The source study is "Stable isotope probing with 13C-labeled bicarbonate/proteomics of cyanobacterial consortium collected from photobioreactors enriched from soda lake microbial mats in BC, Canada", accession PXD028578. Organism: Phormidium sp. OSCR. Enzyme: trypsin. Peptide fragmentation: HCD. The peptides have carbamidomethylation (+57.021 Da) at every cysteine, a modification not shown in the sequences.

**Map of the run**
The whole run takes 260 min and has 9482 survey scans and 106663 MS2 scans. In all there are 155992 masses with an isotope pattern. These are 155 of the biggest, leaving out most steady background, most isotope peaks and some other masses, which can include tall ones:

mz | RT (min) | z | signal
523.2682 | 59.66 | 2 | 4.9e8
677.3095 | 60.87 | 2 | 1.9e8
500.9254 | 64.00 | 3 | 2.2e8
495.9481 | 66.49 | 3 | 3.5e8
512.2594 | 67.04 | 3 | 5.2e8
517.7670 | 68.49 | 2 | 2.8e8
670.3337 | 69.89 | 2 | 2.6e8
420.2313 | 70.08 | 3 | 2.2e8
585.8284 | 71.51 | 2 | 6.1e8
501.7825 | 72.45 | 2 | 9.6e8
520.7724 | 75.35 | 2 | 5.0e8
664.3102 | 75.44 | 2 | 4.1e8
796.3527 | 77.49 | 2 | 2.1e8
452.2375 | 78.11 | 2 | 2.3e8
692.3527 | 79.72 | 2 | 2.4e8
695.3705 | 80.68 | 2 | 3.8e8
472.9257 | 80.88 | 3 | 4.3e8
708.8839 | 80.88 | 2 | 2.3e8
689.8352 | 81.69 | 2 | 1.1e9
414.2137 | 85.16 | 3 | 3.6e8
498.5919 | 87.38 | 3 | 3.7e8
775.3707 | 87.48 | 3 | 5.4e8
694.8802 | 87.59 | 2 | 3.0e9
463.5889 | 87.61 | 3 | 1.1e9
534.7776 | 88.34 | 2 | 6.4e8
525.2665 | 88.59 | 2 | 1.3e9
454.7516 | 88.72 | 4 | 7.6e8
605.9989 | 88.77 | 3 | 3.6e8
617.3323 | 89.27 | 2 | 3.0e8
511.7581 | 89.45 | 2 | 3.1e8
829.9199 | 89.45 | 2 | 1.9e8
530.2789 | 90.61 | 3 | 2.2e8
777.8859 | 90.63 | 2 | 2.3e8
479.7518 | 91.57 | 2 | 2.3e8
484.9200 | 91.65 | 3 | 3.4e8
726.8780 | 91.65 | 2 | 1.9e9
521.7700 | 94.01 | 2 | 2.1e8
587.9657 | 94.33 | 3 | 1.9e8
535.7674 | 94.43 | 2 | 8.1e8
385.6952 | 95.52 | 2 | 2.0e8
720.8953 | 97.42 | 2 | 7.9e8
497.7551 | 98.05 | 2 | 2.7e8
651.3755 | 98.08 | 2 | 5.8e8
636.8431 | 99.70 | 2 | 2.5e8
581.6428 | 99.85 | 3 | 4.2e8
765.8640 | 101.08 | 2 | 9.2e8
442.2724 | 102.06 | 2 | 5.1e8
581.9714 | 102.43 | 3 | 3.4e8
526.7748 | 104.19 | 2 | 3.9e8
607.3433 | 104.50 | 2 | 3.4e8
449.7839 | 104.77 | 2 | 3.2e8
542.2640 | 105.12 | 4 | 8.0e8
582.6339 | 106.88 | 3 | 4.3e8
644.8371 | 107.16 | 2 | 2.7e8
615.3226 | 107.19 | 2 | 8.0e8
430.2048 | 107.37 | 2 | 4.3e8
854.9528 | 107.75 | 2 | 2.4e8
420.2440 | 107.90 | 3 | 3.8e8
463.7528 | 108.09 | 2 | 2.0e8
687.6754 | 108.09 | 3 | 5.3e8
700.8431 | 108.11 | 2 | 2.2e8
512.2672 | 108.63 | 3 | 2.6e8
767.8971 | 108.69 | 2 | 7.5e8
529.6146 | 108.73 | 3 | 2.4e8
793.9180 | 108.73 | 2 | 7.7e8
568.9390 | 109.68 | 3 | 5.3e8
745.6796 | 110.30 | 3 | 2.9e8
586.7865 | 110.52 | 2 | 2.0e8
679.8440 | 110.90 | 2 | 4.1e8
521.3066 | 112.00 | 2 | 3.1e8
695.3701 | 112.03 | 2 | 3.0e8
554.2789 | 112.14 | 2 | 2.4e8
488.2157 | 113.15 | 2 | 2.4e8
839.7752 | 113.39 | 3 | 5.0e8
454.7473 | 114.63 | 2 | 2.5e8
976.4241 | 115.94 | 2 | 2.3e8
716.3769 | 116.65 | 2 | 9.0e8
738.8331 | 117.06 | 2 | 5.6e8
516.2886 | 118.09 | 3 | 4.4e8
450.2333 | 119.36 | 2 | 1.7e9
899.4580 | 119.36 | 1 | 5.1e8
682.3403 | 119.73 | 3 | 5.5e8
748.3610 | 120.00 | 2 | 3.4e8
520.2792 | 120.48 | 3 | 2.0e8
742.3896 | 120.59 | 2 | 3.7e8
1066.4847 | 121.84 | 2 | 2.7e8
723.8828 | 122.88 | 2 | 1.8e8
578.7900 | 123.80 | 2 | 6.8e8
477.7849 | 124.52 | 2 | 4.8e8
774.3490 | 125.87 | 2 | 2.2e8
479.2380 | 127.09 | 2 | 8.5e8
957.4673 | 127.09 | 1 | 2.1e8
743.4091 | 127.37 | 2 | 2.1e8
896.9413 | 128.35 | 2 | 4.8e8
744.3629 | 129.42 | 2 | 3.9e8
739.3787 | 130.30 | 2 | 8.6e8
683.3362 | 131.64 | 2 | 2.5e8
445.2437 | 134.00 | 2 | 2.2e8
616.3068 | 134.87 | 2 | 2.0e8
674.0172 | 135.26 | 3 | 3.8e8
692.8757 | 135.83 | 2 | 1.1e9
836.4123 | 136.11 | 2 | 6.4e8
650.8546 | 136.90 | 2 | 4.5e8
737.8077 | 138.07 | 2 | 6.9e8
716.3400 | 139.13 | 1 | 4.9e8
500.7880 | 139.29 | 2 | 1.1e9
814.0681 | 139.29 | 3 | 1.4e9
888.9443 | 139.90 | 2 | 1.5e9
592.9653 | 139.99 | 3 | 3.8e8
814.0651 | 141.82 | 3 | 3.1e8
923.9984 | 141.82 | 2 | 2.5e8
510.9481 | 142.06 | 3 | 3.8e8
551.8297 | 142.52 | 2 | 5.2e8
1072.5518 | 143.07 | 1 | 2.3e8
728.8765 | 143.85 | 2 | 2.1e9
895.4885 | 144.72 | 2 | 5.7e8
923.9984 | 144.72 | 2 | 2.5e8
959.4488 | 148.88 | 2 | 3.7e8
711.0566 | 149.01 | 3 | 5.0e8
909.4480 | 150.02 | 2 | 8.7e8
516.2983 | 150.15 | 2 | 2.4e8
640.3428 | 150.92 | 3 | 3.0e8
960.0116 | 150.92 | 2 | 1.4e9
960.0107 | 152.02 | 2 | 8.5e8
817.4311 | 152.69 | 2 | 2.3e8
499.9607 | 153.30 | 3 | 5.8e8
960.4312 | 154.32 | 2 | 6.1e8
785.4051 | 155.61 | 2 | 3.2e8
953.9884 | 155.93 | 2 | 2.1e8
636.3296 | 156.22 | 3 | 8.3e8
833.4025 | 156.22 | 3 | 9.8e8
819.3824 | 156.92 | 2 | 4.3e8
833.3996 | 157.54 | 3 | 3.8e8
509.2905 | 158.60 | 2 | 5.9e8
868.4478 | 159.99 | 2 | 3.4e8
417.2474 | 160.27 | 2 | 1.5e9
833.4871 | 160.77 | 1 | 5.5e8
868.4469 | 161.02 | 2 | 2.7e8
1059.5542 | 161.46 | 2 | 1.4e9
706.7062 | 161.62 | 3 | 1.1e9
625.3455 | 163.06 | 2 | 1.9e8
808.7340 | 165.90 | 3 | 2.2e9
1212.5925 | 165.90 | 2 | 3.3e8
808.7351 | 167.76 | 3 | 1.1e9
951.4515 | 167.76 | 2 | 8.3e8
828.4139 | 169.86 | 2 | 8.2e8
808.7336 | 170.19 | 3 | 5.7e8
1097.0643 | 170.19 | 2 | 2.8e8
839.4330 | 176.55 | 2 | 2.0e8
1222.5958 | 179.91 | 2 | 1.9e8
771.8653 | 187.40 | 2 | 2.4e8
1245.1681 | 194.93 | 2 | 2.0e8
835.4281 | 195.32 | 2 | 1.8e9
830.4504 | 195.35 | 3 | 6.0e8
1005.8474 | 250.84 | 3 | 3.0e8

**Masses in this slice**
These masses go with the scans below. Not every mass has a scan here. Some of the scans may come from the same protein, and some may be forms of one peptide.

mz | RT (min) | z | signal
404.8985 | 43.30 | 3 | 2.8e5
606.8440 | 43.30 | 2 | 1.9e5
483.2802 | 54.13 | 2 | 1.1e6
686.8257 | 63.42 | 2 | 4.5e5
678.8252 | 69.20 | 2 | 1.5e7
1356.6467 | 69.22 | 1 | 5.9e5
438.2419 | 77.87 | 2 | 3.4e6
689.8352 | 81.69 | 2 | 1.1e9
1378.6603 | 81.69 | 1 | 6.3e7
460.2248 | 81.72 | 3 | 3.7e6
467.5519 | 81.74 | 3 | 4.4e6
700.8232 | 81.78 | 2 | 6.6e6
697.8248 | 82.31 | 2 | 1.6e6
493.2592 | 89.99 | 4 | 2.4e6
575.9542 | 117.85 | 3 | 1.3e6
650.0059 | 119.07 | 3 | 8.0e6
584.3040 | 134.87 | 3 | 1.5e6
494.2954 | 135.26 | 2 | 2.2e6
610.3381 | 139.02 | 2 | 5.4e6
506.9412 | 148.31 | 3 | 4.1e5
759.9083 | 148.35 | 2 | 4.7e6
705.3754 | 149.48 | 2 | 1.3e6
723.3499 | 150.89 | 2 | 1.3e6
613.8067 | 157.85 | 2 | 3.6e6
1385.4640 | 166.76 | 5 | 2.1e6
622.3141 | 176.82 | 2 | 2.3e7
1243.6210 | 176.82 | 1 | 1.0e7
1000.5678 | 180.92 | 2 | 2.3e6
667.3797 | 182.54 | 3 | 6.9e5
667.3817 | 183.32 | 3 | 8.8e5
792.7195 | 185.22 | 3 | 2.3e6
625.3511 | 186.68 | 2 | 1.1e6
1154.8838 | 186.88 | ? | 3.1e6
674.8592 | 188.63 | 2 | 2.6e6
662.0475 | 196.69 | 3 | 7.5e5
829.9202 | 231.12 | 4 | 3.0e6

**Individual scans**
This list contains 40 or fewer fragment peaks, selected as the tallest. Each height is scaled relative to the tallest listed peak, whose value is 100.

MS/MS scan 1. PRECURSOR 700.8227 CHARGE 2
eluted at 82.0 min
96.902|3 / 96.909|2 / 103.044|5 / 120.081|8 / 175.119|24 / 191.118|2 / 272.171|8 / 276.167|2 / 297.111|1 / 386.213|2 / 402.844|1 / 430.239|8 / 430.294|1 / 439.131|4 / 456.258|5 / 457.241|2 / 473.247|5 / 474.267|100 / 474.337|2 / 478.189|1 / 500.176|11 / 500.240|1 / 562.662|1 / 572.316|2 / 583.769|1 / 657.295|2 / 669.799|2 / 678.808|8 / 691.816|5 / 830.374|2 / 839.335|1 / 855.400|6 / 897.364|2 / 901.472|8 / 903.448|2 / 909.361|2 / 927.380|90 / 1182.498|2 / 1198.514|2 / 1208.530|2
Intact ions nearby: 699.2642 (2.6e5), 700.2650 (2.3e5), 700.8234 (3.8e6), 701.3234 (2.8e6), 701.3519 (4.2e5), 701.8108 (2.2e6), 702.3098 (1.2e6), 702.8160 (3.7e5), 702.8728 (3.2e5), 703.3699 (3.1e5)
Proposed peptides:
  FSQDLAQDPTTR plus a sodium ion in place of a proton (+21.982 Da), site not determined (40%)
  something unlisted (60%)
Peak annotations: {"imm. F": 120.081, "y_1": 175.119, "y_2": 276.167, "y_4-H2O": 456.258, "y_4-NH3": 457.241, "y_4": 474.267, "b_4": 500.176, "y_10^2": 583.769, "p-H2O^2": 691.816, "y_8": 901.472, "b_8": 927.380, "b_11-H2O": 1208.530}

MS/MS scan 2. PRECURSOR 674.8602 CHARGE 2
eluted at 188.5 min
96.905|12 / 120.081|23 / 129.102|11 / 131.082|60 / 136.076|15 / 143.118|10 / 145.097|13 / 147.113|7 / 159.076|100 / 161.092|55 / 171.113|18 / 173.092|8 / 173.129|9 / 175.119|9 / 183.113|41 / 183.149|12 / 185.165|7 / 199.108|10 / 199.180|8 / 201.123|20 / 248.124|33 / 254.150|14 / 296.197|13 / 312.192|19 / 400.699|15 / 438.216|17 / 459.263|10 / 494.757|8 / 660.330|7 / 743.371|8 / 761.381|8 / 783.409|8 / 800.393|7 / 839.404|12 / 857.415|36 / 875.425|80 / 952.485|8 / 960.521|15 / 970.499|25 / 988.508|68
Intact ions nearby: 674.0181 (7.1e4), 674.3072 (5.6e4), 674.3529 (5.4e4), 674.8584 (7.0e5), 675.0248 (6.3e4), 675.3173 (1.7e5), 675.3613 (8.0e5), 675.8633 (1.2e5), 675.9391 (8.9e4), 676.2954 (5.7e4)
Proposed peptides:
  TPIFGGSTGGLLSAA (99%)
Peak annotations: {"imm. F": 120.081, "internal TG-CO": 131.082, "internal TG": 159.076, "y_2": 161.092, "a_2": 171.113, "internal LS-CO": 173.129, "internal LS-H2O": 183.113, "b_2": 199.108, "internal LS": 201.123, "y_3": 248.124, "b_3": 312.192, "b_4": 459.263, "b_7": 660.330, "b_8-H2O": 743.371, "b_8": 761.381, "b_9-H2O": 800.393, "b_10-H2O": 857.415, "b_10": 875.425, "b_11-H2O": 970.499, "b_11": 988.508}

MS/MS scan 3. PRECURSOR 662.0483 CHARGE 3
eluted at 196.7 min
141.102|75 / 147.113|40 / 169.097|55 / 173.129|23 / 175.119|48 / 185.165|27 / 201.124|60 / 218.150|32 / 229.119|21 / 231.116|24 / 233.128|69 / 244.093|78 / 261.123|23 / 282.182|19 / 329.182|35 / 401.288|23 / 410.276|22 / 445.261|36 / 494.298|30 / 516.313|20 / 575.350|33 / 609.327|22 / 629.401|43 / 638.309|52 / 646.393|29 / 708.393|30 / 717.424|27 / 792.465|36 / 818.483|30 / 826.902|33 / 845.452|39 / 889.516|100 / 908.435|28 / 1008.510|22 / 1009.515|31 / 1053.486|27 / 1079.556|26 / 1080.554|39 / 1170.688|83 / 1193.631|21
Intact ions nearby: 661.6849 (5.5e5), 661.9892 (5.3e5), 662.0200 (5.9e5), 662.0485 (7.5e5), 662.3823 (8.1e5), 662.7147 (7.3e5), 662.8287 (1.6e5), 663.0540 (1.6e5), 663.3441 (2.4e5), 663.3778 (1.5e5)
Proposed peptides:
  GADIVMVKPALPYLDIIR (90%)
Peak annotations: {"y_1": 175.119, "b_3": 244.093, "internal PAL": 282.182, "y_3": 401.288, "internal KPAL": 410.276, "y_7^2": 445.261, "y_4": 516.313, "y_5": 629.401, "y_6": 792.465, "y_7": 889.516, "y_10": 1170.688}

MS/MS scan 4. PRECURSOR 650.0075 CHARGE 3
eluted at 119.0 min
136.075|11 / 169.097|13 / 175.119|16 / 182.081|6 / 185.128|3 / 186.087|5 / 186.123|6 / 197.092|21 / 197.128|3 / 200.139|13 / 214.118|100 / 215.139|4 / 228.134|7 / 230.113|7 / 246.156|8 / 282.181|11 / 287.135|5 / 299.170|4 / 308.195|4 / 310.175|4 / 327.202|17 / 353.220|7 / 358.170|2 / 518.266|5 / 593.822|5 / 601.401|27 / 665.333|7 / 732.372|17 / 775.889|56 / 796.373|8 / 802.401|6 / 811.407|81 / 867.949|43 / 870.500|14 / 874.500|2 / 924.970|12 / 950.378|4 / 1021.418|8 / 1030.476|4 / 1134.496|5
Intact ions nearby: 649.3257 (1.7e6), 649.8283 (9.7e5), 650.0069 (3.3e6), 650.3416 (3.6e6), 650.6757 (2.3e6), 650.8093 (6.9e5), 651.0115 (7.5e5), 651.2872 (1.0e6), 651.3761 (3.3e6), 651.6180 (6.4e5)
Proposed peptides: none found

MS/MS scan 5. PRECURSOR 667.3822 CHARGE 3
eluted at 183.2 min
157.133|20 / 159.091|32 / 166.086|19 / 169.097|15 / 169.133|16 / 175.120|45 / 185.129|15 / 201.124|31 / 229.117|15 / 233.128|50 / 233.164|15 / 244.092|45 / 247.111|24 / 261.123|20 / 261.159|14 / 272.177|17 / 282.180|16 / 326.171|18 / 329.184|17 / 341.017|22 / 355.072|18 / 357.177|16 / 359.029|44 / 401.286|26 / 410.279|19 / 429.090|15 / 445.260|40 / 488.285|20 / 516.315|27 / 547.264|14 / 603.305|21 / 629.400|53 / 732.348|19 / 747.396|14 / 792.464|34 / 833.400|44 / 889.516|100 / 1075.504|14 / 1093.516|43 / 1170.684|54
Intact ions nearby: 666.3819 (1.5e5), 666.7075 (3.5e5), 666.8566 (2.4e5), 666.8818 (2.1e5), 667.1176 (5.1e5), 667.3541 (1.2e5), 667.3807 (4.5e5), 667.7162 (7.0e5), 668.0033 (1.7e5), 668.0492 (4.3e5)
Relative to scan 3, the neutral mass is about 16.00 Da heavier. Shared peaks include that scan's y_1, y_3, y_4, y_5, y_6, y_7, y_7^2 and y_10.
Proposed peptides:
  GADIVM[+15.9949]VKPALPYLDIIR (99%)
Peak annotations: {"internal AL-CO": 157.133, "internal PA": 169.097, "y_1": 175.120, "internal AL": 185.129, "internal DI-CO": 201.124, "internal DI": 229.117, "internal PY-CO": 233.128, "b_3": 244.092, "internal VM[+15.9949]": 247.111, "internal PY": 261.123, "internal PAL": 282.180, "a_4": 329.184, "b_4": 357.177, "y_3": 401.286, "internal KPAL": 410.279, "y_7^2": 445.260, "y_4": 516.315, "y_5": 629.400, "y_6": 792.464, "y_7": 889.516, "y_10": 1170.684}

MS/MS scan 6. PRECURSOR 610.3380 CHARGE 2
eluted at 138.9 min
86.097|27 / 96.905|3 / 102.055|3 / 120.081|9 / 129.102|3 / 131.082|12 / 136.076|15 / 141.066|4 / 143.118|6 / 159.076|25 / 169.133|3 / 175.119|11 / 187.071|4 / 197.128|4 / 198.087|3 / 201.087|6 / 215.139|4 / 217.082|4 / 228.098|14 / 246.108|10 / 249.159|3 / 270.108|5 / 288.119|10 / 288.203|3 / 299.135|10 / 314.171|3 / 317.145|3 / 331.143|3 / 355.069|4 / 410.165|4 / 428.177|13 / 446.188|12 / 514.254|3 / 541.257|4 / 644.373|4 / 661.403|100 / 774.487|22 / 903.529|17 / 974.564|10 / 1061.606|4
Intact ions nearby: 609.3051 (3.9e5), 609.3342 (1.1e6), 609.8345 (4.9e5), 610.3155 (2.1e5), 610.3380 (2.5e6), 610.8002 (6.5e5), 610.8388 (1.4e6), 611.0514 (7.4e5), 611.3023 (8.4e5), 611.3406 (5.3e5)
Proposed peptides:
  TGSAEIPYLLR (99%)
Peak annotations: {"imm. L/I": 86.097, "imm. E": 102.055, "a_2": 131.082, "imm. Y": 136.076, "b_2-H2O": 141.066, "b_2": 159.076, "y_1": 175.119, "internal AE": 201.087, "b_3-H2O": 228.098, "b_3": 246.108, "internal SAE-H2O": 270.108, "internal SAE": 288.119, "y_2": 288.203, "b_4-H2O": 299.135, "internal AEI": 314.171, "b_4": 317.145, "b_5-H2O": 428.177, "b_5": 446.188, "b_6-H2O": 541.257, "y_5-NH3": 644.373, "y_5": 661.403, "y_6": 774.487, "y_7": 903.529, "y_8": 974.564, "y_9": 1061.606}

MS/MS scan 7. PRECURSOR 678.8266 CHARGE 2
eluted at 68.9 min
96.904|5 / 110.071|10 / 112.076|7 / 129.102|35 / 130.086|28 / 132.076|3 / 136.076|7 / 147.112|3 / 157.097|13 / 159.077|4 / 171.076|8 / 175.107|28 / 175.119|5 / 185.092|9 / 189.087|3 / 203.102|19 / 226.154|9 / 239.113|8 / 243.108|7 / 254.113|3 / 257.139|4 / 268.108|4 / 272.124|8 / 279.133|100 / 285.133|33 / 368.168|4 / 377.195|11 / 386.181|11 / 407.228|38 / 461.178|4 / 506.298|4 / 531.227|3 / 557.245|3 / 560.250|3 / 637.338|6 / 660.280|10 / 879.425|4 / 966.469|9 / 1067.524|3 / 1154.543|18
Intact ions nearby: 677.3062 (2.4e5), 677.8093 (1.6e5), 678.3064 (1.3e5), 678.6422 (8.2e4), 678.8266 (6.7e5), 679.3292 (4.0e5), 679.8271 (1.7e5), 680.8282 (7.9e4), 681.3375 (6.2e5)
Proposed peptides:
  TTSTSNQMVKPY (99%)
Peak annotations: {"imm. Y": 136.076, "internal TS-H2O": 171.076, "a_2": 175.107, "b_2-H2O": 185.092, "internal TS": 189.087, "b_2": 203.102, "internal KP": 226.154, "internal NQ": 243.108, "b_3-H2O": 272.124, "y_2": 279.133, "y_3": 407.228, "internal SNQM": 461.178, "y_4": 506.298, "y_5": 637.338, "y_7": 879.425, "y_8": 966.469, "y_9": 1067.524, "y_10": 1154.543}

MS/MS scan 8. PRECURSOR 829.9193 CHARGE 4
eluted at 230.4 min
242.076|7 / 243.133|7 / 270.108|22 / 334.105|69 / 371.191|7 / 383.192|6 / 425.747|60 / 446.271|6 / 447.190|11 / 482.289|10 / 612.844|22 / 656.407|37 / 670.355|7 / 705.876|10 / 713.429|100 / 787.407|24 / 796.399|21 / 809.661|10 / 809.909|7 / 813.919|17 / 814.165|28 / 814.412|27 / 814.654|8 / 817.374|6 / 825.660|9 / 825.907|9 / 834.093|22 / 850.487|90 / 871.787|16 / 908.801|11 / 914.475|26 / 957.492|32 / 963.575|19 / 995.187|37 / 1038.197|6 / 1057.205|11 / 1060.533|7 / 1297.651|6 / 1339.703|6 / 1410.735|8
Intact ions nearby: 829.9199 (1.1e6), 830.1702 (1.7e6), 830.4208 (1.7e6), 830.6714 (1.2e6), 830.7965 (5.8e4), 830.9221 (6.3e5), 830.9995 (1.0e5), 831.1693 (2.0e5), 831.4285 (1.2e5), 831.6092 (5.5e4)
Proposed peptides: unassigned

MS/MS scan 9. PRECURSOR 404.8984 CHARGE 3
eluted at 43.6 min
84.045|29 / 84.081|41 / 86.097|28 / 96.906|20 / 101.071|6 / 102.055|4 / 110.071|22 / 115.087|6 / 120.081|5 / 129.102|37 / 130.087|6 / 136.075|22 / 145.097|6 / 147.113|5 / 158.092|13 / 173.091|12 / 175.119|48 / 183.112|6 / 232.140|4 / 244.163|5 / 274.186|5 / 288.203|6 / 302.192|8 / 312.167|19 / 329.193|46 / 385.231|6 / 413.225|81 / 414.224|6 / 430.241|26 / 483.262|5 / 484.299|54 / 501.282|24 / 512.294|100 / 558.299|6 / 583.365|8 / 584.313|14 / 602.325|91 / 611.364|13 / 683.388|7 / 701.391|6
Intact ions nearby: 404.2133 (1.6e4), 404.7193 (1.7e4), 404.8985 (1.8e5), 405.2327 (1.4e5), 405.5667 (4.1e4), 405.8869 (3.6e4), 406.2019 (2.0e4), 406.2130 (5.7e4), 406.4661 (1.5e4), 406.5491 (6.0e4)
Proposed peptides:
  RGAQVVTATPGR (99%)
Peak annotations: {"imm. Q-NH3": 84.045, "imm. Q": 101.071, "internal TA-CO": 145.097, "y_1-NH3": 158.092, "internal TA": 173.091, "y_1": 175.119, "y_2": 232.140, "y_3-NH3": 312.167, "y_3": 329.193, "a_4": 385.231, "b_4": 413.225, "y_4": 430.241, "y_5-H2O": 483.262, "a_5": 484.299, "y_5": 501.282, "b_5": 512.294, "a_6": 583.365, "y_6-H2O": 584.313, "y_6": 602.325, "b_6": 611.364, "y_7-H2O": 683.388, "y_7": 701.391}

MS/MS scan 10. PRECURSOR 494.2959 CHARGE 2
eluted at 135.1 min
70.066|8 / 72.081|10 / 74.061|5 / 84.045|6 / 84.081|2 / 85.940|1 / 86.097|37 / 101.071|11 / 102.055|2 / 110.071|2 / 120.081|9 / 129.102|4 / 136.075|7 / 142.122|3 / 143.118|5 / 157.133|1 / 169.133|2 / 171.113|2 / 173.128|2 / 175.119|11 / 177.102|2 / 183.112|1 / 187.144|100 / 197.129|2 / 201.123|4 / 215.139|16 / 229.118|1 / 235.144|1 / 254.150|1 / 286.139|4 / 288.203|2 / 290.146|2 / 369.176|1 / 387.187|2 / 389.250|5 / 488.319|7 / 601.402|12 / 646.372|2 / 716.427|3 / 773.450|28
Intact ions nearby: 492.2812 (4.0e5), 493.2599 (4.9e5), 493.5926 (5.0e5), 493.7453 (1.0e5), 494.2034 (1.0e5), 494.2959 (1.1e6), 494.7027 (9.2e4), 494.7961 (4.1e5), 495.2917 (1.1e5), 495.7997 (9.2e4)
Proposed peptides:
  TLGDLVTLR (99%)
Peak annotations: {"imm. V": 72.081, "a_1": 74.061, "imm. L/I": 86.097, "internal LG-CO": 143.118, "internal LG": 171.113, "internal VT-CO": 173.128, "y_1": 175.119, "internal VT-H2O": 183.112, "a_2": 187.144, "b_2-H2O": 197.129, "internal VT": 201.123, "b_2": 215.139, "internal DL": 229.118, "b_3-H2O": 254.150, "internal LGD": 286.139, "y_2": 288.203, "b_4-H2O": 369.176, "b_4": 387.187, "y_3": 389.250, "y_4": 488.319, "y_5": 601.402, "y_6": 716.427, "y_7": 773.450}

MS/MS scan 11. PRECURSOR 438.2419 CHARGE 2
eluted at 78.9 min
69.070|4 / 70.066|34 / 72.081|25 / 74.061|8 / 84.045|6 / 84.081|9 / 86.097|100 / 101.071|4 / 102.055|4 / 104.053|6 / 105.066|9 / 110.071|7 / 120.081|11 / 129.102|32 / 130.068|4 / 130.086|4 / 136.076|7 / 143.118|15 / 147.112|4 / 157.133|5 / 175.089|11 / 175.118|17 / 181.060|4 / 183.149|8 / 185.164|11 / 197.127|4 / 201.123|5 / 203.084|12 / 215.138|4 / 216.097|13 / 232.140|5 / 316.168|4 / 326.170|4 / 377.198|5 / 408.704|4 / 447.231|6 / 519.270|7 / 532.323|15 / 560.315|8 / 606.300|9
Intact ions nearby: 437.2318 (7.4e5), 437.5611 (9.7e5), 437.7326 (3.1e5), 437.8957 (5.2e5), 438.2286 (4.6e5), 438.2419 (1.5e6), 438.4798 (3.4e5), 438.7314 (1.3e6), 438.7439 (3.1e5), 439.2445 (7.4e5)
Proposed peptides:
  MAILNSAR (55%)
  something unlisted (45%)
Peak annotations: {"imm. L/I": 86.097, "imm. M": 104.053, "a_2": 175.089, "y_1": 175.118, "b_2": 203.084, "b_3": 316.168, "y_4": 447.231, "y_5": 560.315}

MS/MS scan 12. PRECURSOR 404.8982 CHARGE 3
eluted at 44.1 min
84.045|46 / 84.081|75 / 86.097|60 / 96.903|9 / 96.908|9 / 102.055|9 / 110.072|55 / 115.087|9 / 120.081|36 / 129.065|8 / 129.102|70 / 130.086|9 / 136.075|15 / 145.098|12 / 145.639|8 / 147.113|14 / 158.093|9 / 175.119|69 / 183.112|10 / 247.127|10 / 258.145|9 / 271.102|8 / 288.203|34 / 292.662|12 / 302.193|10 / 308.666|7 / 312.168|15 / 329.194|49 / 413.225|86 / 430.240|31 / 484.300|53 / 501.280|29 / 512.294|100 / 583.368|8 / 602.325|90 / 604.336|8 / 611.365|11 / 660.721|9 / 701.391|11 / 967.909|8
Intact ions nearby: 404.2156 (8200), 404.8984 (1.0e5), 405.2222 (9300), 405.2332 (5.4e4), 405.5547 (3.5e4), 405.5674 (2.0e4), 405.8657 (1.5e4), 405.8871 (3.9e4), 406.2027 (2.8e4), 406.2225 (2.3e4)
Same precursor as scan 9. The peaks in common include that scan's b_5, b_6, y_1, y_3, y_4, y_5, y_6 and y_7.
Proposed peptides:
  RGAQVVTATPGR (99%)
Peak annotations: {"imm. Q-NH3": 84.045, "internal GA": 129.065, "y_1-NH3": 158.093, "y_1": 175.119, "y_6-H2O^2": 292.662, "y_3-NH3": 312.168, "y_3": 329.194, "b_4": 413.225, "y_4": 430.240, "a_5": 484.300, "y_5": 501.280, "b_5": 512.294, "a_6": 583.368, "y_6": 602.325, "b_6": 611.365, "y_7": 701.391}

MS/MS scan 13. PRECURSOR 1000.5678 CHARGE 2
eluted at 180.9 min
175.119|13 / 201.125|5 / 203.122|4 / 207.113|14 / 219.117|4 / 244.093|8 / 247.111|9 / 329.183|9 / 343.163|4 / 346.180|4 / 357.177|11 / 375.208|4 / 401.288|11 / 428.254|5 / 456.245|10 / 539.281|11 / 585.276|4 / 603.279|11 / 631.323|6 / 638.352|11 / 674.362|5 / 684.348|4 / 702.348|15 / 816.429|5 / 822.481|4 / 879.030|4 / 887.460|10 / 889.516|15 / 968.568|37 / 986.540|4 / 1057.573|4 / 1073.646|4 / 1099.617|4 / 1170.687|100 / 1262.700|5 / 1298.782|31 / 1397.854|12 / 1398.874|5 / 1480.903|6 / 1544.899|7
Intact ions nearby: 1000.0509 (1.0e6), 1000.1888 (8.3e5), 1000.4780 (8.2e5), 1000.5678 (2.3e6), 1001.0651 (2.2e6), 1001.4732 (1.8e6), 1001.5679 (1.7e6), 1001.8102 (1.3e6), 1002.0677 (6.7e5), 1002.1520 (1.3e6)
The same neutral mass as scan 5, at another charge, but 2 min earlier. The peaks in common include that scan's b_3, b_4, y_1, y_3, y_7 and y_10.
Proposed peptides:
  GADIVM[+15.9949]VKPALPYLDIIR (99%)
Peak annotations: {"y_1": 175.119, "internal VM[+15.9949]-CO": 219.117, "b_3": 244.093, "internal VM[+15.9949]": 247.111, "a_4": 329.183, "internal VM[+15.9949]V": 346.180, "b_4": 357.177, "internal M[+15.9949]VK": 375.208, "y_3": 401.288, "b_5": 456.245, "b_6-CH4SO": 539.281, "b_6-H2O": 585.276, "b_6": 603.279, "b_7-CH4SO": 638.352, "b_7": 702.348, "y_14^2": 822.481, "y_15^2": 879.030, "y_7": 889.516, "p-CH4SO^2": 968.568, "y_9": 1073.646, "y_10": 1170.687, "y_11": 1298.782, "y_12": 1397.854, "y_13": 1544.899}

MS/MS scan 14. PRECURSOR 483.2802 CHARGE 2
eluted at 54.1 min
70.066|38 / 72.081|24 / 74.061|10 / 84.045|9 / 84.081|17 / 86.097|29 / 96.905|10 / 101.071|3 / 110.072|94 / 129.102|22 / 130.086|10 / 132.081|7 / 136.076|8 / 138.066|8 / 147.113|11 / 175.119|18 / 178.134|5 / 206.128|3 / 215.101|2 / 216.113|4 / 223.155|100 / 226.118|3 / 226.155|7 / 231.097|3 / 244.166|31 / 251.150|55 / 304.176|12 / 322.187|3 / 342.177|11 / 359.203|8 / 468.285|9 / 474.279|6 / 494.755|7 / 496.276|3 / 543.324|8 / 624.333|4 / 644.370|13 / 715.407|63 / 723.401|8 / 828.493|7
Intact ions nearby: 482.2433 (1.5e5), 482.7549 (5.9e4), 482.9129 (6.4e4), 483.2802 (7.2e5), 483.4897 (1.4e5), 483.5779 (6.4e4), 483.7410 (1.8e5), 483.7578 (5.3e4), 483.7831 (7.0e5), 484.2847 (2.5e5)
Proposed peptides:
  HIATAIPSR (99%)
Peak annotations: {"imm. P": 70.066, "imm. T": 74.061, "imm. L/I": 86.097, "imm. H": 110.072, "y_1": 175.119, "a_2": 223.155, "b_2": 251.150, "b_3": 322.187, "y_3-NH3": 342.177, "y_3": 359.203, "p-H2O^2": 474.279, "y_5": 543.324, "y_6": 644.370, "y_7": 715.407, "y_8": 828.493}

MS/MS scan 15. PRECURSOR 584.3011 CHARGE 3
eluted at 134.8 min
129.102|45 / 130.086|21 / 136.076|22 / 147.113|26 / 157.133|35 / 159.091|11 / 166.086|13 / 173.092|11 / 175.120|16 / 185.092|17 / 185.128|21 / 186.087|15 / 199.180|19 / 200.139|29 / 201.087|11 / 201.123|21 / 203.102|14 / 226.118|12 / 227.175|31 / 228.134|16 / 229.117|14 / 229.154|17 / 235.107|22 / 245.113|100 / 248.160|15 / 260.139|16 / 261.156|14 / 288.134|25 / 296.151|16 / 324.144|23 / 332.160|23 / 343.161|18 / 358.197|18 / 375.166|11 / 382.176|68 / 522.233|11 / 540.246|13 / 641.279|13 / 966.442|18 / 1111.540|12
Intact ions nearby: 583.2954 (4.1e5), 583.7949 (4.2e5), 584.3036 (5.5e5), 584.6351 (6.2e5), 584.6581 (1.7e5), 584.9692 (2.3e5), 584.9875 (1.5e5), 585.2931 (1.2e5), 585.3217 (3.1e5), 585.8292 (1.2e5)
Proposed peptides:
  IANIDLSSHEIYFTK (90%)
Peak annotations: {"y_1-H2O": 129.102, "y_1-NH3": 130.086, "imm. Y": 136.076, "y_1": 147.113, "a_2": 157.133, "b_2": 185.128, "y_2": 248.160, "y_9": 1111.540}

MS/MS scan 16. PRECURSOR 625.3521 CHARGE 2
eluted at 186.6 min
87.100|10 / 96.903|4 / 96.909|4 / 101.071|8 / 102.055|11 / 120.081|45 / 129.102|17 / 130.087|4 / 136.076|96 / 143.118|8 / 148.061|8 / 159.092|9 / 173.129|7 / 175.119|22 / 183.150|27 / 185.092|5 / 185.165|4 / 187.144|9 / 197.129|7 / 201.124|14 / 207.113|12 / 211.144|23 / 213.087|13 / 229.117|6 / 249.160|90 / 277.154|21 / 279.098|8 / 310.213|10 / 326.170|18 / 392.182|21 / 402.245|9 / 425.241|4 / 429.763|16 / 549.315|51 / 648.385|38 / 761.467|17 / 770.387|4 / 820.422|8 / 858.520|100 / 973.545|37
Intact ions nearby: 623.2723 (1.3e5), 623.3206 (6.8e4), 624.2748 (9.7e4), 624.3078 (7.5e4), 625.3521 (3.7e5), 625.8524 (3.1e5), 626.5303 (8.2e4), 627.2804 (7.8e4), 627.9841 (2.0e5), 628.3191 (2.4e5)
Proposed peptides:
  LYDPLVFLNR (99%)
Peak annotations: {"imm. F": 120.081, "imm. Y": 136.076, "y_1": 175.119, "internal PL-CO": 183.150, "internal DP-CO": 185.092, "internal PL": 211.144, "internal DP": 213.087, "a_2": 249.160, "b_2": 277.154, "internal YD": 279.098, "internal PLV": 310.213, "internal DPL": 326.170, "b_3": 392.182, "y_3": 402.245, "internal DPLV": 425.241, "y_7^2": 429.763, "y_4": 549.315, "y_5": 648.385, "y_6": 761.467, "y_7": 858.520, "y_8": 973.545}

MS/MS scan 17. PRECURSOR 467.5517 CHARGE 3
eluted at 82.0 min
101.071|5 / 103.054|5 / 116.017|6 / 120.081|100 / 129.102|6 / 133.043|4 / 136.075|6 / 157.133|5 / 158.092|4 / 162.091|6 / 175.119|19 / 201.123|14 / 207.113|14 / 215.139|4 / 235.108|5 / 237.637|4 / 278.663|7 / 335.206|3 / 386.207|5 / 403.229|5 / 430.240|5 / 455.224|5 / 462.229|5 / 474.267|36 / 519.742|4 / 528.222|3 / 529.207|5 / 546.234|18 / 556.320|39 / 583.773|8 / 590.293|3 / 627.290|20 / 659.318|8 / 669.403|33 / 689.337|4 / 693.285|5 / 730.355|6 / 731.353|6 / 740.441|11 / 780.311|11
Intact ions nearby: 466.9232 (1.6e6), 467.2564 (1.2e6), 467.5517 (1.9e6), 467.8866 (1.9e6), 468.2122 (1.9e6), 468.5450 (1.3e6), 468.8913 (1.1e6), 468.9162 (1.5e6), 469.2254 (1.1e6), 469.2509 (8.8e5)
Proposed peptides:
  FSQDLAQDPTTR with a sodium ion in place of a proton (+21.982 Da); the site is not settled (40%)
  something unlisted (60%)
Peak annotations: {"imm. Q": 101.071, "imm. F": 120.081, "y_1-NH3": 158.092, "y_1": 175.119, "a_2": 207.113, "b_2": 235.108, "y_4^2": 237.637, "y_4": 474.267, "y_9^2": 519.742, "y_10^2": 583.773, "y_11^2": 627.290}

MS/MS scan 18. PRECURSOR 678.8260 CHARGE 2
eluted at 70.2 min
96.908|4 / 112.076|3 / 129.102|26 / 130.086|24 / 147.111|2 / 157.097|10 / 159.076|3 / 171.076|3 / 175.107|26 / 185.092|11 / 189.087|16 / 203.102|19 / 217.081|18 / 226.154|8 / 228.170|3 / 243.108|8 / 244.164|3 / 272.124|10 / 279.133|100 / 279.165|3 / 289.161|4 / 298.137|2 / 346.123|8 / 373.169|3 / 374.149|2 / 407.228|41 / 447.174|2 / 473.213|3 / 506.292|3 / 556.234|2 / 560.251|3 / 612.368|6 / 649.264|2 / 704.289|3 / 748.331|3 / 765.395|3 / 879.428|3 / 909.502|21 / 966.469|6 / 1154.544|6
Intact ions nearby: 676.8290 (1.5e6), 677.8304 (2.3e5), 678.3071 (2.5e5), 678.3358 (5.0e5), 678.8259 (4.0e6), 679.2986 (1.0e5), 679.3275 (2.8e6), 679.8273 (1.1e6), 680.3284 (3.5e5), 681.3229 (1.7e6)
Same precursor as scan 7. The peaks in common include that scan's b_2, y_2, y_3, y_4, y_8 and y_10.
Proposed peptides:
  TTSTSNQMVKPY (99%)
Peak annotations: {"internal TS-H2O": 171.076, "a_2": 175.107, "b_2-H2O": 185.092, "internal TS": 189.087, "b_2": 203.102, "internal KP": 226.154, "internal VK": 228.170, "internal NQ": 243.108, "b_3-H2O": 272.124, "y_2": 279.133, "b_4-H2O": 373.169, "internal NQM": 374.149, "y_3": 407.228, "y_4": 506.292, "y_6": 765.395, "y_8": 966.469, "y_10": 1154.544}

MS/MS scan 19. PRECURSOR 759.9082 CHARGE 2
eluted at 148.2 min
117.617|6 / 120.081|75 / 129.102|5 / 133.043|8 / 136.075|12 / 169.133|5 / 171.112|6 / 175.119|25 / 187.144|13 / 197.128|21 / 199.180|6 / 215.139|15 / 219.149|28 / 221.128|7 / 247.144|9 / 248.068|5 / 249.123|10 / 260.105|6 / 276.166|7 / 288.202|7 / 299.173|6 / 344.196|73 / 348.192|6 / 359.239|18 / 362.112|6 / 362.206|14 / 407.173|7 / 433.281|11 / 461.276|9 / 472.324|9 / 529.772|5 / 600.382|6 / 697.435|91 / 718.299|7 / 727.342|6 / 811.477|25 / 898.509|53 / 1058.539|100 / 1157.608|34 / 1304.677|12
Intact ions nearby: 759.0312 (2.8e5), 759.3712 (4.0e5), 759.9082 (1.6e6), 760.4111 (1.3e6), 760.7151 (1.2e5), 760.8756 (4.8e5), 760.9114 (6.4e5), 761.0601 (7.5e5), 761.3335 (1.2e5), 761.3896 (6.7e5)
Proposed peptides:
  LTFVCSNPGAIALR (99%)
Peak annotations: {"imm. F": 120.081, "imm. C(cam)": 133.043, "y_1": 175.119, "a_2": 187.144, "b_2-H2O": 197.128, "b_2": 215.139, "internal FV-CO": 219.149, "internal TF-CO": 221.128, "internal FV": 247.144, "internal CS": 248.068, "internal TF": 249.123, "internal VC": 260.105, "y_2": 288.202, "b_3-H2O": 344.196, "internal TFV": 348.192, "y_3": 359.239, "internal CSN": 362.112, "b_3": 362.206, "internal FVC": 407.173, "a_4": 433.281, "b_4": 461.276, "y_4": 472.324, "y_10^2": 529.772, "y_6": 600.382, "y_7": 697.435, "y_8": 811.477, "y_9": 898.509, "y_10": 1058.539, "y_11": 1157.608, "y_12": 1304.677}

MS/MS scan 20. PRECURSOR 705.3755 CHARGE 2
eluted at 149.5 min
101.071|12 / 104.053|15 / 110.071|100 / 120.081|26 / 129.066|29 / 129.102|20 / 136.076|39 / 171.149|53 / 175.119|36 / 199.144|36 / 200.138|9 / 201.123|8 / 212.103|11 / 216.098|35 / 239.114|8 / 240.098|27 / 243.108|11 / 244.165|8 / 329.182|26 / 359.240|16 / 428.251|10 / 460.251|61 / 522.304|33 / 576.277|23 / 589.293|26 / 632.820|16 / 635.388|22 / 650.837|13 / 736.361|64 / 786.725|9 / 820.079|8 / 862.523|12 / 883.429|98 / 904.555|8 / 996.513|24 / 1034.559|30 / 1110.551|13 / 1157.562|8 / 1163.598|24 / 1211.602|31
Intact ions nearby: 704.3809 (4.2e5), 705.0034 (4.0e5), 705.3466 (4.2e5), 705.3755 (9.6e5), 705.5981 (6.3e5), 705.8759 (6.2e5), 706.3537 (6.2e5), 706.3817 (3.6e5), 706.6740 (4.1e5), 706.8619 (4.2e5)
Proposed peptides:
  VVTNLFFEPSTR (99%)
Peak annotations: {"imm. F": 120.081, "a_2": 171.149, "y_1": 175.119, "b_2": 199.144, "internal VT": 201.123, "internal TN": 216.098, "internal TNL": 329.182, "internal VTNL": 428.251, "y_4": 460.251, "y_5": 589.293, "y_6": 736.361, "y_7": 883.429, "y_8": 996.513, "y_9": 1110.551, "y_10": 1211.602}

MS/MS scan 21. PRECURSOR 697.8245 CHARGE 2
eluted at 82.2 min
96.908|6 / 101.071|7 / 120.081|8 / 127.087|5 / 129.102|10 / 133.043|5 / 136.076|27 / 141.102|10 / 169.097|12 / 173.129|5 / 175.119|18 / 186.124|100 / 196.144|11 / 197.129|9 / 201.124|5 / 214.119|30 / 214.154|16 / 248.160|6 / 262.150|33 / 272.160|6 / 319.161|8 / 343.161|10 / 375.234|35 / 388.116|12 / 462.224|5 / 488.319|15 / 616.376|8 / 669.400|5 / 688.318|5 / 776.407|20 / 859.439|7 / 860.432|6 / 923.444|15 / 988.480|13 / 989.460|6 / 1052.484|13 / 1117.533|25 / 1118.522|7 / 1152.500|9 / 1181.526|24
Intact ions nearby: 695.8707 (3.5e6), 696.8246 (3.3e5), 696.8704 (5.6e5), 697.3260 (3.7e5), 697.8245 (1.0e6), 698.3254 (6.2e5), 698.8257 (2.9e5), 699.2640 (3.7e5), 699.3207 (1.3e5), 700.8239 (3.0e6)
Proposed peptides:
  NVEEM[+15.9949]CQILSR (99%)
Peak annotations: {"imm. Q": 101.071, "imm. C(cam)": 133.043, "internal LS-CO": 173.129, "y_1": 175.119, "a_2": 186.124, "internal LS": 201.124, "b_2": 214.119, "y_2": 262.150, "b_3": 343.161, "y_3": 375.234, "y_7^2": 462.224, "y_4": 488.319, "y_5": 616.376, "y_6": 776.407, "y_7-CH4SO": 859.439, "y_7": 923.444, "y_8-CH4SO": 988.480, "y_8": 1052.484, "y_9-CH4SO": 1117.533, "y_9": 1181.526}

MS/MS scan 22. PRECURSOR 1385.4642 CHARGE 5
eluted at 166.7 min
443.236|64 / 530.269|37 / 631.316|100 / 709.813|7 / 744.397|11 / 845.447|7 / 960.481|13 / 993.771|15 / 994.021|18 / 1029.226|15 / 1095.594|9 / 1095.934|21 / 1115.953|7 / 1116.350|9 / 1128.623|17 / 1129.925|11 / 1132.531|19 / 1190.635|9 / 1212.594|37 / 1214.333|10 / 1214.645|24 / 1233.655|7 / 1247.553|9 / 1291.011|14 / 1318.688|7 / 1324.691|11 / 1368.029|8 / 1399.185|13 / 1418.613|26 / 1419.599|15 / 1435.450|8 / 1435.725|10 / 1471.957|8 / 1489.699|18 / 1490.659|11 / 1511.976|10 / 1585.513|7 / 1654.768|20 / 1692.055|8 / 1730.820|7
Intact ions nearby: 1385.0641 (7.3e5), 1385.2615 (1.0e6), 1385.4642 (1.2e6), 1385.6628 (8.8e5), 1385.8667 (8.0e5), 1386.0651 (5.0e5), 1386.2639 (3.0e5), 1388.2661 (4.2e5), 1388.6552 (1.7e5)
Proposed peptides: no peptide assigned

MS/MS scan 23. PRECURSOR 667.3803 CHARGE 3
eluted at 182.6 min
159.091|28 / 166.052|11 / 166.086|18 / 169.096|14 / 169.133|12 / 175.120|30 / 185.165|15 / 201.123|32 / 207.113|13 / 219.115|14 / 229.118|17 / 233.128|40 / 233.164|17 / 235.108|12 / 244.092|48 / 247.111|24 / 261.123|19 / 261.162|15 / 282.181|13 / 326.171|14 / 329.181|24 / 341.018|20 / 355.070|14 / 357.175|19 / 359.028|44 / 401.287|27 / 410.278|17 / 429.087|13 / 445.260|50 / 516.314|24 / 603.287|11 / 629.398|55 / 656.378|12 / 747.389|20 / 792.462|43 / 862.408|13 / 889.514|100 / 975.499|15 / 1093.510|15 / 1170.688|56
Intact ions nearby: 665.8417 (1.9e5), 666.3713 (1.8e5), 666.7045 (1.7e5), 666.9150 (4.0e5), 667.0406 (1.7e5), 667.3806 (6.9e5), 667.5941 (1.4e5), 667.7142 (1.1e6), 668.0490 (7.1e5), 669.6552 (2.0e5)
The same neutral mass as scan 13, at another charge, but 2 min later. The peaks in common include that scan's b_3, b_4, y_1, y_3, y_7 and y_10.
Proposed peptides:
  GADIVM[+15.9949]VKPALPYLDIIR (99%)
Peak annotations: {"internal PA": 169.096, "y_1": 175.120, "internal DI-CO": 201.123, "internal VM[+15.9949]-CO": 219.115, "internal DI": 229.118, "internal PY-CO": 233.128, "b_3": 244.092, "internal VM[+15.9949]": 247.111, "internal PY": 261.123, "internal PAL": 282.181, "a_4": 329.181, "b_4": 357.175, "y_3": 401.287, "internal KPAL": 410.278, "y_7^2": 445.260, "y_4": 516.314, "y_5": 629.398, "y_6": 792.462, "y_7": 889.514, "y_10": 1170.688}

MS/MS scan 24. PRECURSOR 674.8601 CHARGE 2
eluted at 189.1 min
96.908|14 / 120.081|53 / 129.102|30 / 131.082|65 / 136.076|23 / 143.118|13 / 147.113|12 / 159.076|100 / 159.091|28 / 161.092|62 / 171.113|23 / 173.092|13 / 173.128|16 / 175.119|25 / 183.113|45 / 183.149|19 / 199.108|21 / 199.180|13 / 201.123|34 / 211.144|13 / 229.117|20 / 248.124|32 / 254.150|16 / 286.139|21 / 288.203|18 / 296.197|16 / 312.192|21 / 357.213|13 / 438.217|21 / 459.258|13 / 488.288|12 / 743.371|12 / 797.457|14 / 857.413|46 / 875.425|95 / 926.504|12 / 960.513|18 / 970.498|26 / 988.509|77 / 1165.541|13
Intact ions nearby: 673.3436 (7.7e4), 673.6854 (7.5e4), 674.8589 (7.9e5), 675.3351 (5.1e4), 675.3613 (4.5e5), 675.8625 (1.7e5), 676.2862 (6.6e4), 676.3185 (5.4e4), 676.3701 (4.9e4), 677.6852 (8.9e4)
Same precursor as scan 2. The peaks in common include that scan's b_2, b_3, b_4, b_10, b_11, y_2 and y_3.
Proposed peptides:
  TPIFGGSTGGLLSAA (99%)
Peak annotations: {"imm. F": 120.081, "internal TG-CO": 131.082, "internal TG": 159.076, "y_2": 161.092, "a_2": 171.113, "internal LS-CO": 173.128, "internal LS-H2O": 183.113, "internal PI-CO": 183.149, "b_2": 199.108, "internal LS": 201.123, "internal PI": 211.144, "y_3": 248.124, "b_3": 312.192, "b_4": 459.258, "b_8-H2O": 743.371, "b_10-H2O": 857.413, "b_10": 875.425, "a_11": 960.513, "b_11-H2O": 970.498, "b_11": 988.509}

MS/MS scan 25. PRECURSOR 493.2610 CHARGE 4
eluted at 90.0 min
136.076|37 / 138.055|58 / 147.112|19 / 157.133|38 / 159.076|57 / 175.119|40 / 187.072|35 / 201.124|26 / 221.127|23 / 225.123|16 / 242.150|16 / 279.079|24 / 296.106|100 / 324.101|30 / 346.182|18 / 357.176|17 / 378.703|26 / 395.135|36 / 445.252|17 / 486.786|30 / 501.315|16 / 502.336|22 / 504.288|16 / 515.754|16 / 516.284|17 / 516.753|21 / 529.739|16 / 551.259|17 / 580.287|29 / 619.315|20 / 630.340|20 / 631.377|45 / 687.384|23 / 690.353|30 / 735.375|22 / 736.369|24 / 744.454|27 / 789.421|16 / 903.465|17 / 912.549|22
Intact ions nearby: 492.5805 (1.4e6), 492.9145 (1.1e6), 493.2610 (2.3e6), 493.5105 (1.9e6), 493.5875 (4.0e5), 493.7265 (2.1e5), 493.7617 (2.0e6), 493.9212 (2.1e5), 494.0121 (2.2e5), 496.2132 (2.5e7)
Proposed peptides:
  CYALVGHQEPAIENLKK (90%)
Peak annotations: {"imm. Y": 136.076, "y_1": 147.112, "a_2": 296.106, "b_2": 324.101, "internal IEN": 357.176, "b_3": 395.135, "y_4": 502.336, "b_9^2": 529.739, "y_5": 631.377, "y_6": 744.454, "y_8": 912.549}

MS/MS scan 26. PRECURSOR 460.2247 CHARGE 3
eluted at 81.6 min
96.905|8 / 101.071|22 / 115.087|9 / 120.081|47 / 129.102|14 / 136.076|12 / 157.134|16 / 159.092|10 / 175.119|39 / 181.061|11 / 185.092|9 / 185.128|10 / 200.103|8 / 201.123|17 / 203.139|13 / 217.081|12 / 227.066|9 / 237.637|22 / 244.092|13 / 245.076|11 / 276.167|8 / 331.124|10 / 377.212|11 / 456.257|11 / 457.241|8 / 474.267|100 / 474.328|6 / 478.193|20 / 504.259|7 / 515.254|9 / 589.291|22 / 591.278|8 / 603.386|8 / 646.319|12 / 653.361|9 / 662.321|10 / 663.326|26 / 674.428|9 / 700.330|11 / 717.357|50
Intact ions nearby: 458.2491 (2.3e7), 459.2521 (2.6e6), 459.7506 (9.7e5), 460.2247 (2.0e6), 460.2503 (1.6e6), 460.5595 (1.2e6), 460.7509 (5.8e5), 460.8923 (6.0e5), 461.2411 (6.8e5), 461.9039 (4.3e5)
Proposed peptides:
  FSQDLAQDPTTR (99%)
Peak annotations: {"imm. Q": 101.071, "imm. F": 120.081, "internal LA-CO": 157.134, "y_1": 175.119, "internal LA": 185.128, "internal AQ": 200.103, "y_4^2": 237.637, "internal QD": 244.092, "y_2": 276.167, "internal SQD": 331.124, "y_3": 377.212, "y_4-H2O": 456.257, "y_4-NH3": 457.241, "y_4": 474.267, "b_4": 478.193, "y_5": 589.291, "b_5": 591.278, "b_6": 662.321, "y_6-NH3": 700.330, "y_6": 717.357}

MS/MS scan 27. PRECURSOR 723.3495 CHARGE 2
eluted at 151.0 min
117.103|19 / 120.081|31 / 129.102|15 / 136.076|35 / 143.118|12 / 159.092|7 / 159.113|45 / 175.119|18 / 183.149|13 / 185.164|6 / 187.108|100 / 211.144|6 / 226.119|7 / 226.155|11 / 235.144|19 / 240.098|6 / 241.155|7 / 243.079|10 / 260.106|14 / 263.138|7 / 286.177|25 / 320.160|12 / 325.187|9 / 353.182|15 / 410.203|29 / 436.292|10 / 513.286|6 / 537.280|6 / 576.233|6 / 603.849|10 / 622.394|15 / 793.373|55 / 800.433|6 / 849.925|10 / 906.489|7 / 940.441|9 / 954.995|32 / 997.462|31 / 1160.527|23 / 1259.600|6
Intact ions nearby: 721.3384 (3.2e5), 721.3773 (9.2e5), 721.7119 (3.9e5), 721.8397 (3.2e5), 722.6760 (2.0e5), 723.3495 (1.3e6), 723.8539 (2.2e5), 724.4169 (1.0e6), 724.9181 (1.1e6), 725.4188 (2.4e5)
Proposed peptides:
  SVVYGFPSFEDAK (90%)
Peak annotations: {"imm. F": 120.081, "y_1-H2O": 129.102, "imm. Y": 136.076, "a_2": 159.113, "b_2": 187.108, "internal VY-CO": 235.144, "internal VY": 263.138, "b_3": 286.177, "internal VYG": 320.160, "internal PSFED": 576.233, "y_7": 793.373, "y_8": 940.441, "y_9": 997.462, "y_10": 1160.527, "y_11": 1259.600}

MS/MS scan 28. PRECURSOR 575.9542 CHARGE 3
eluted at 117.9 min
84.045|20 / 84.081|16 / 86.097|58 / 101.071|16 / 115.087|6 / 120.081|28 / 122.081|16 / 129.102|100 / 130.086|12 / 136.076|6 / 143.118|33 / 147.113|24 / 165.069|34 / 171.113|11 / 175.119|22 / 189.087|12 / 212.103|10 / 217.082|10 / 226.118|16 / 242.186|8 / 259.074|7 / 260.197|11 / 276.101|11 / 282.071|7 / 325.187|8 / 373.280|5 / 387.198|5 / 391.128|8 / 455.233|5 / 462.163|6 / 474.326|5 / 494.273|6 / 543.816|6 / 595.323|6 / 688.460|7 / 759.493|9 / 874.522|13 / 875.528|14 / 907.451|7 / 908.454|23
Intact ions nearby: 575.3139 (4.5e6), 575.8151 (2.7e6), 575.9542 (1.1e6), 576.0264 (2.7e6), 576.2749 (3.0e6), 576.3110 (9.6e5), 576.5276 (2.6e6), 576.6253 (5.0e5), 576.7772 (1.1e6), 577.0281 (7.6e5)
Proposed peptides:
  SEMGKLELDQTFTAR (75%)
  something unlisted (25%)
Peak annotations: {"imm. E-H2O": 84.045, "imm. K-NH3": 84.081, "imm. L/I": 86.097, "imm. Q": 101.071, "imm. F": 120.081, "y_1": 175.119, "a_2": 189.087, "b_2": 217.082, "y_4": 494.273, "y_5": 595.323}
Likely interfering peptide: M[+15.9949]QDAITTLIK [z=2] - y_1 147.113, y_2 260.197, b_2 276.101, y_3 373.280, b_3 391.128, b_4 462.163, y_4 474.326, y_6 688.460, y_7 759.493, y_8 874.522

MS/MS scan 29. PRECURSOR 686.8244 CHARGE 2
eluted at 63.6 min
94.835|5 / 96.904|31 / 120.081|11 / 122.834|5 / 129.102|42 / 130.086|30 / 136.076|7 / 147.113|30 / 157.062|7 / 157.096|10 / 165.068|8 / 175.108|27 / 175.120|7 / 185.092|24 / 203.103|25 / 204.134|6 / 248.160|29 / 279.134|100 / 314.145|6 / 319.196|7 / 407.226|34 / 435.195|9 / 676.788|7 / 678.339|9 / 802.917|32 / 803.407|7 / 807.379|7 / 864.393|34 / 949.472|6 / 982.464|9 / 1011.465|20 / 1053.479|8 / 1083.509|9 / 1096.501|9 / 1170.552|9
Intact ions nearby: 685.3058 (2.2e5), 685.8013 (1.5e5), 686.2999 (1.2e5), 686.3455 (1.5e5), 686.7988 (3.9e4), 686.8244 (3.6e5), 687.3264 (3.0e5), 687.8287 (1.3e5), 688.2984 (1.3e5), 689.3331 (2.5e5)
Relative to scan 7, the neutral mass is about 16.00 Da heavier. Shared peaks include that scan's b_2, y_2 and y_3. Moved by the same mass: that scan's y_8 to 982.464, y_9 to 1083.509, y_10 to 1170.552.
Proposed peptides:
  TTSTSNQM[+15.9949]VKPY (90%)
Peak annotations: {"imm. Y": 136.076, "a_2": 175.108, "b_2-H2O": 185.092, "b_2": 203.103, "y_2": 279.134, "y_3": 407.226, "y_8": 982.464, "y_9": 1083.509, "y_10": 1170.552}

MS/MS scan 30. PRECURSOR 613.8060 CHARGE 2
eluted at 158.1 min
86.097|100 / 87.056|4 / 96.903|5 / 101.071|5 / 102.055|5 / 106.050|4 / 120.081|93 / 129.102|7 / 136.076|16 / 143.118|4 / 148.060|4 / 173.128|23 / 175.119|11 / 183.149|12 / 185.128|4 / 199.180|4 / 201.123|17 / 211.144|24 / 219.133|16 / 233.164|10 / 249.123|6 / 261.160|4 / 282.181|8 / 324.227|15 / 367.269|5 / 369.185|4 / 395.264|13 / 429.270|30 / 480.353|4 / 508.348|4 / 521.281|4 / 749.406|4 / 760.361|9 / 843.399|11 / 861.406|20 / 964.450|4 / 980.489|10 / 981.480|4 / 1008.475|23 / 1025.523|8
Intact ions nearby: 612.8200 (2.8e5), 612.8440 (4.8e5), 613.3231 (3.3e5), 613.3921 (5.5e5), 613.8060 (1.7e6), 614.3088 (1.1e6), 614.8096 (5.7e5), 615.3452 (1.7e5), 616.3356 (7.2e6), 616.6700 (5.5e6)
Proposed peptides:
  RPDYLDTFLS (99%)
Peak annotations: {"imm. L/I": 86.097, "y_1": 106.050, "imm. F": 120.081, "imm. Y": 136.076, "y_2-H2O": 201.123, "y_2": 219.133, "internal FL-CO": 233.164, "internal TF": 249.123, "internal FL": 261.160, "b_3": 369.185, "b_6": 760.361, "b_7-H2O": 843.399, "b_7": 861.406, "b_8": 1008.475}

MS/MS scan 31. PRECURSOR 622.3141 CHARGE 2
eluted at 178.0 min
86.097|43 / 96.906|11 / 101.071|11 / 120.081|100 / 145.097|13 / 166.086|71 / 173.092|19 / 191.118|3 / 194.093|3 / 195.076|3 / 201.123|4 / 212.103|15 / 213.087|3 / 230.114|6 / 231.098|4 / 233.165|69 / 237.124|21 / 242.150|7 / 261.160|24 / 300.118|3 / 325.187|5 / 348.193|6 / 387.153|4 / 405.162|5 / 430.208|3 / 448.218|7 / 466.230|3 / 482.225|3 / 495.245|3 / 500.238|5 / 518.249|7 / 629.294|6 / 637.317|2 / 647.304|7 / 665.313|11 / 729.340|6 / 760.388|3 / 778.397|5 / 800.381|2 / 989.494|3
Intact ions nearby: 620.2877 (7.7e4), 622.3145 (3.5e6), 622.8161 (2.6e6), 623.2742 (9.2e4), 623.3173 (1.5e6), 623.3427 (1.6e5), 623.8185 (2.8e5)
Proposed peptides:
  FLSSTEIQTAF (99%)
Peak annotations: {"imm. L/I": 86.097, "imm. Q": 101.071, "imm. F": 120.081, "internal TA-CO": 145.097, "y_1": 166.086, "internal TA": 173.092, "internal LS": 201.123, "internal QT-H2O": 212.103, "internal TE-H2O": 213.087, "internal QT": 230.114, "internal TE": 231.098, "a_2": 233.165, "y_2": 237.124, "internal IQ": 242.150, "b_2": 261.160, "b_3": 348.193, "internal SSTE": 405.162, "y_4-H2O": 448.218, "y_4": 466.230, "a_6": 637.317, "b_6-H2O": 647.304, "b_6": 665.313, "b_7-H2O": 760.388, "b_7": 778.397, "b_9-H2O": 989.494}

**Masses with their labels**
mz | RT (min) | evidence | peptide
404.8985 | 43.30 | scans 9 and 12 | RGAQVVTATPGR
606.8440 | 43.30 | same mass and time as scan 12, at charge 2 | RGAQVVTATPGR
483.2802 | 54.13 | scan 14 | HIATAIPSR
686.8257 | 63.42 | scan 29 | TTSTSNQM[+15.9949]VKPY
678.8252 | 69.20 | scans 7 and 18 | TTSTSNQMVKPY
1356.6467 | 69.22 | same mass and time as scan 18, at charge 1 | TTSTSNQMVKPY
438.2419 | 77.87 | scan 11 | MAILNSAR (uncertain)
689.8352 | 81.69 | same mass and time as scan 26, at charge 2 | FSQDLAQDPTTR
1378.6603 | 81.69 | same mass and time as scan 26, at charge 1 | FSQDLAQDPTTR
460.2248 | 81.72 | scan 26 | FSQDLAQDPTTR
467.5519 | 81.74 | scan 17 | FSQDLAQDPTTR with a sodium ion in place of a proton (+21.982 Da); the site is not settled (only a guess)
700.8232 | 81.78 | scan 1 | FSQDLAQDPTTR plus a sodium ion in place of a proton (+21.982 Da), site not determined (only a guess)
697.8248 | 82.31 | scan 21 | NVEEM[+15.9949]CQILSR
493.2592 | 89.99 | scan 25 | CYALVGHQEPAIENLKK
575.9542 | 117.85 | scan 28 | SEMGKLELDQTFTAR (uncertain)
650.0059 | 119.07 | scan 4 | unknown
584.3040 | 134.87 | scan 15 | IANIDLSSHEIYFTK
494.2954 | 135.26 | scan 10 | TLGDLVTLR
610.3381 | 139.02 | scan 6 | TGSAEIPYLLR
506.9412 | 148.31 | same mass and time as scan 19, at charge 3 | LTFVCSNPGAIALR
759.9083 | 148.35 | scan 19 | LTFVCSNPGAIALR
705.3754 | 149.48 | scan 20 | VVTNLFFEPSTR
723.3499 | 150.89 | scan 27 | SVVYGFPSFEDAK
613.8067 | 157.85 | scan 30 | RPDYLDTFLS
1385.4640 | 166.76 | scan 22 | unknown
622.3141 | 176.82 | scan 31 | FLSSTEIQTAF
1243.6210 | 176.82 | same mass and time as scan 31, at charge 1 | FLSSTEIQTAF
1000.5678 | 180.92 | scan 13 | GADIVM[+15.9949]VKPALPYLDIIR
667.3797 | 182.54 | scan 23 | GADIVM[+15.9949]VKPALPYLDIIR
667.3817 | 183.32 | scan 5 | GADIVM[+15.9949]VKPALPYLDIIR
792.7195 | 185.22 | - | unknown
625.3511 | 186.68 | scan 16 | LYDPLVFLNR
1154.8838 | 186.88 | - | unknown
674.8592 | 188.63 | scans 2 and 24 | TPIFGGSTGGLLSAA
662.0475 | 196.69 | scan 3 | GADIVMVKPALPYLDIIR
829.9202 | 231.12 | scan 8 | unknown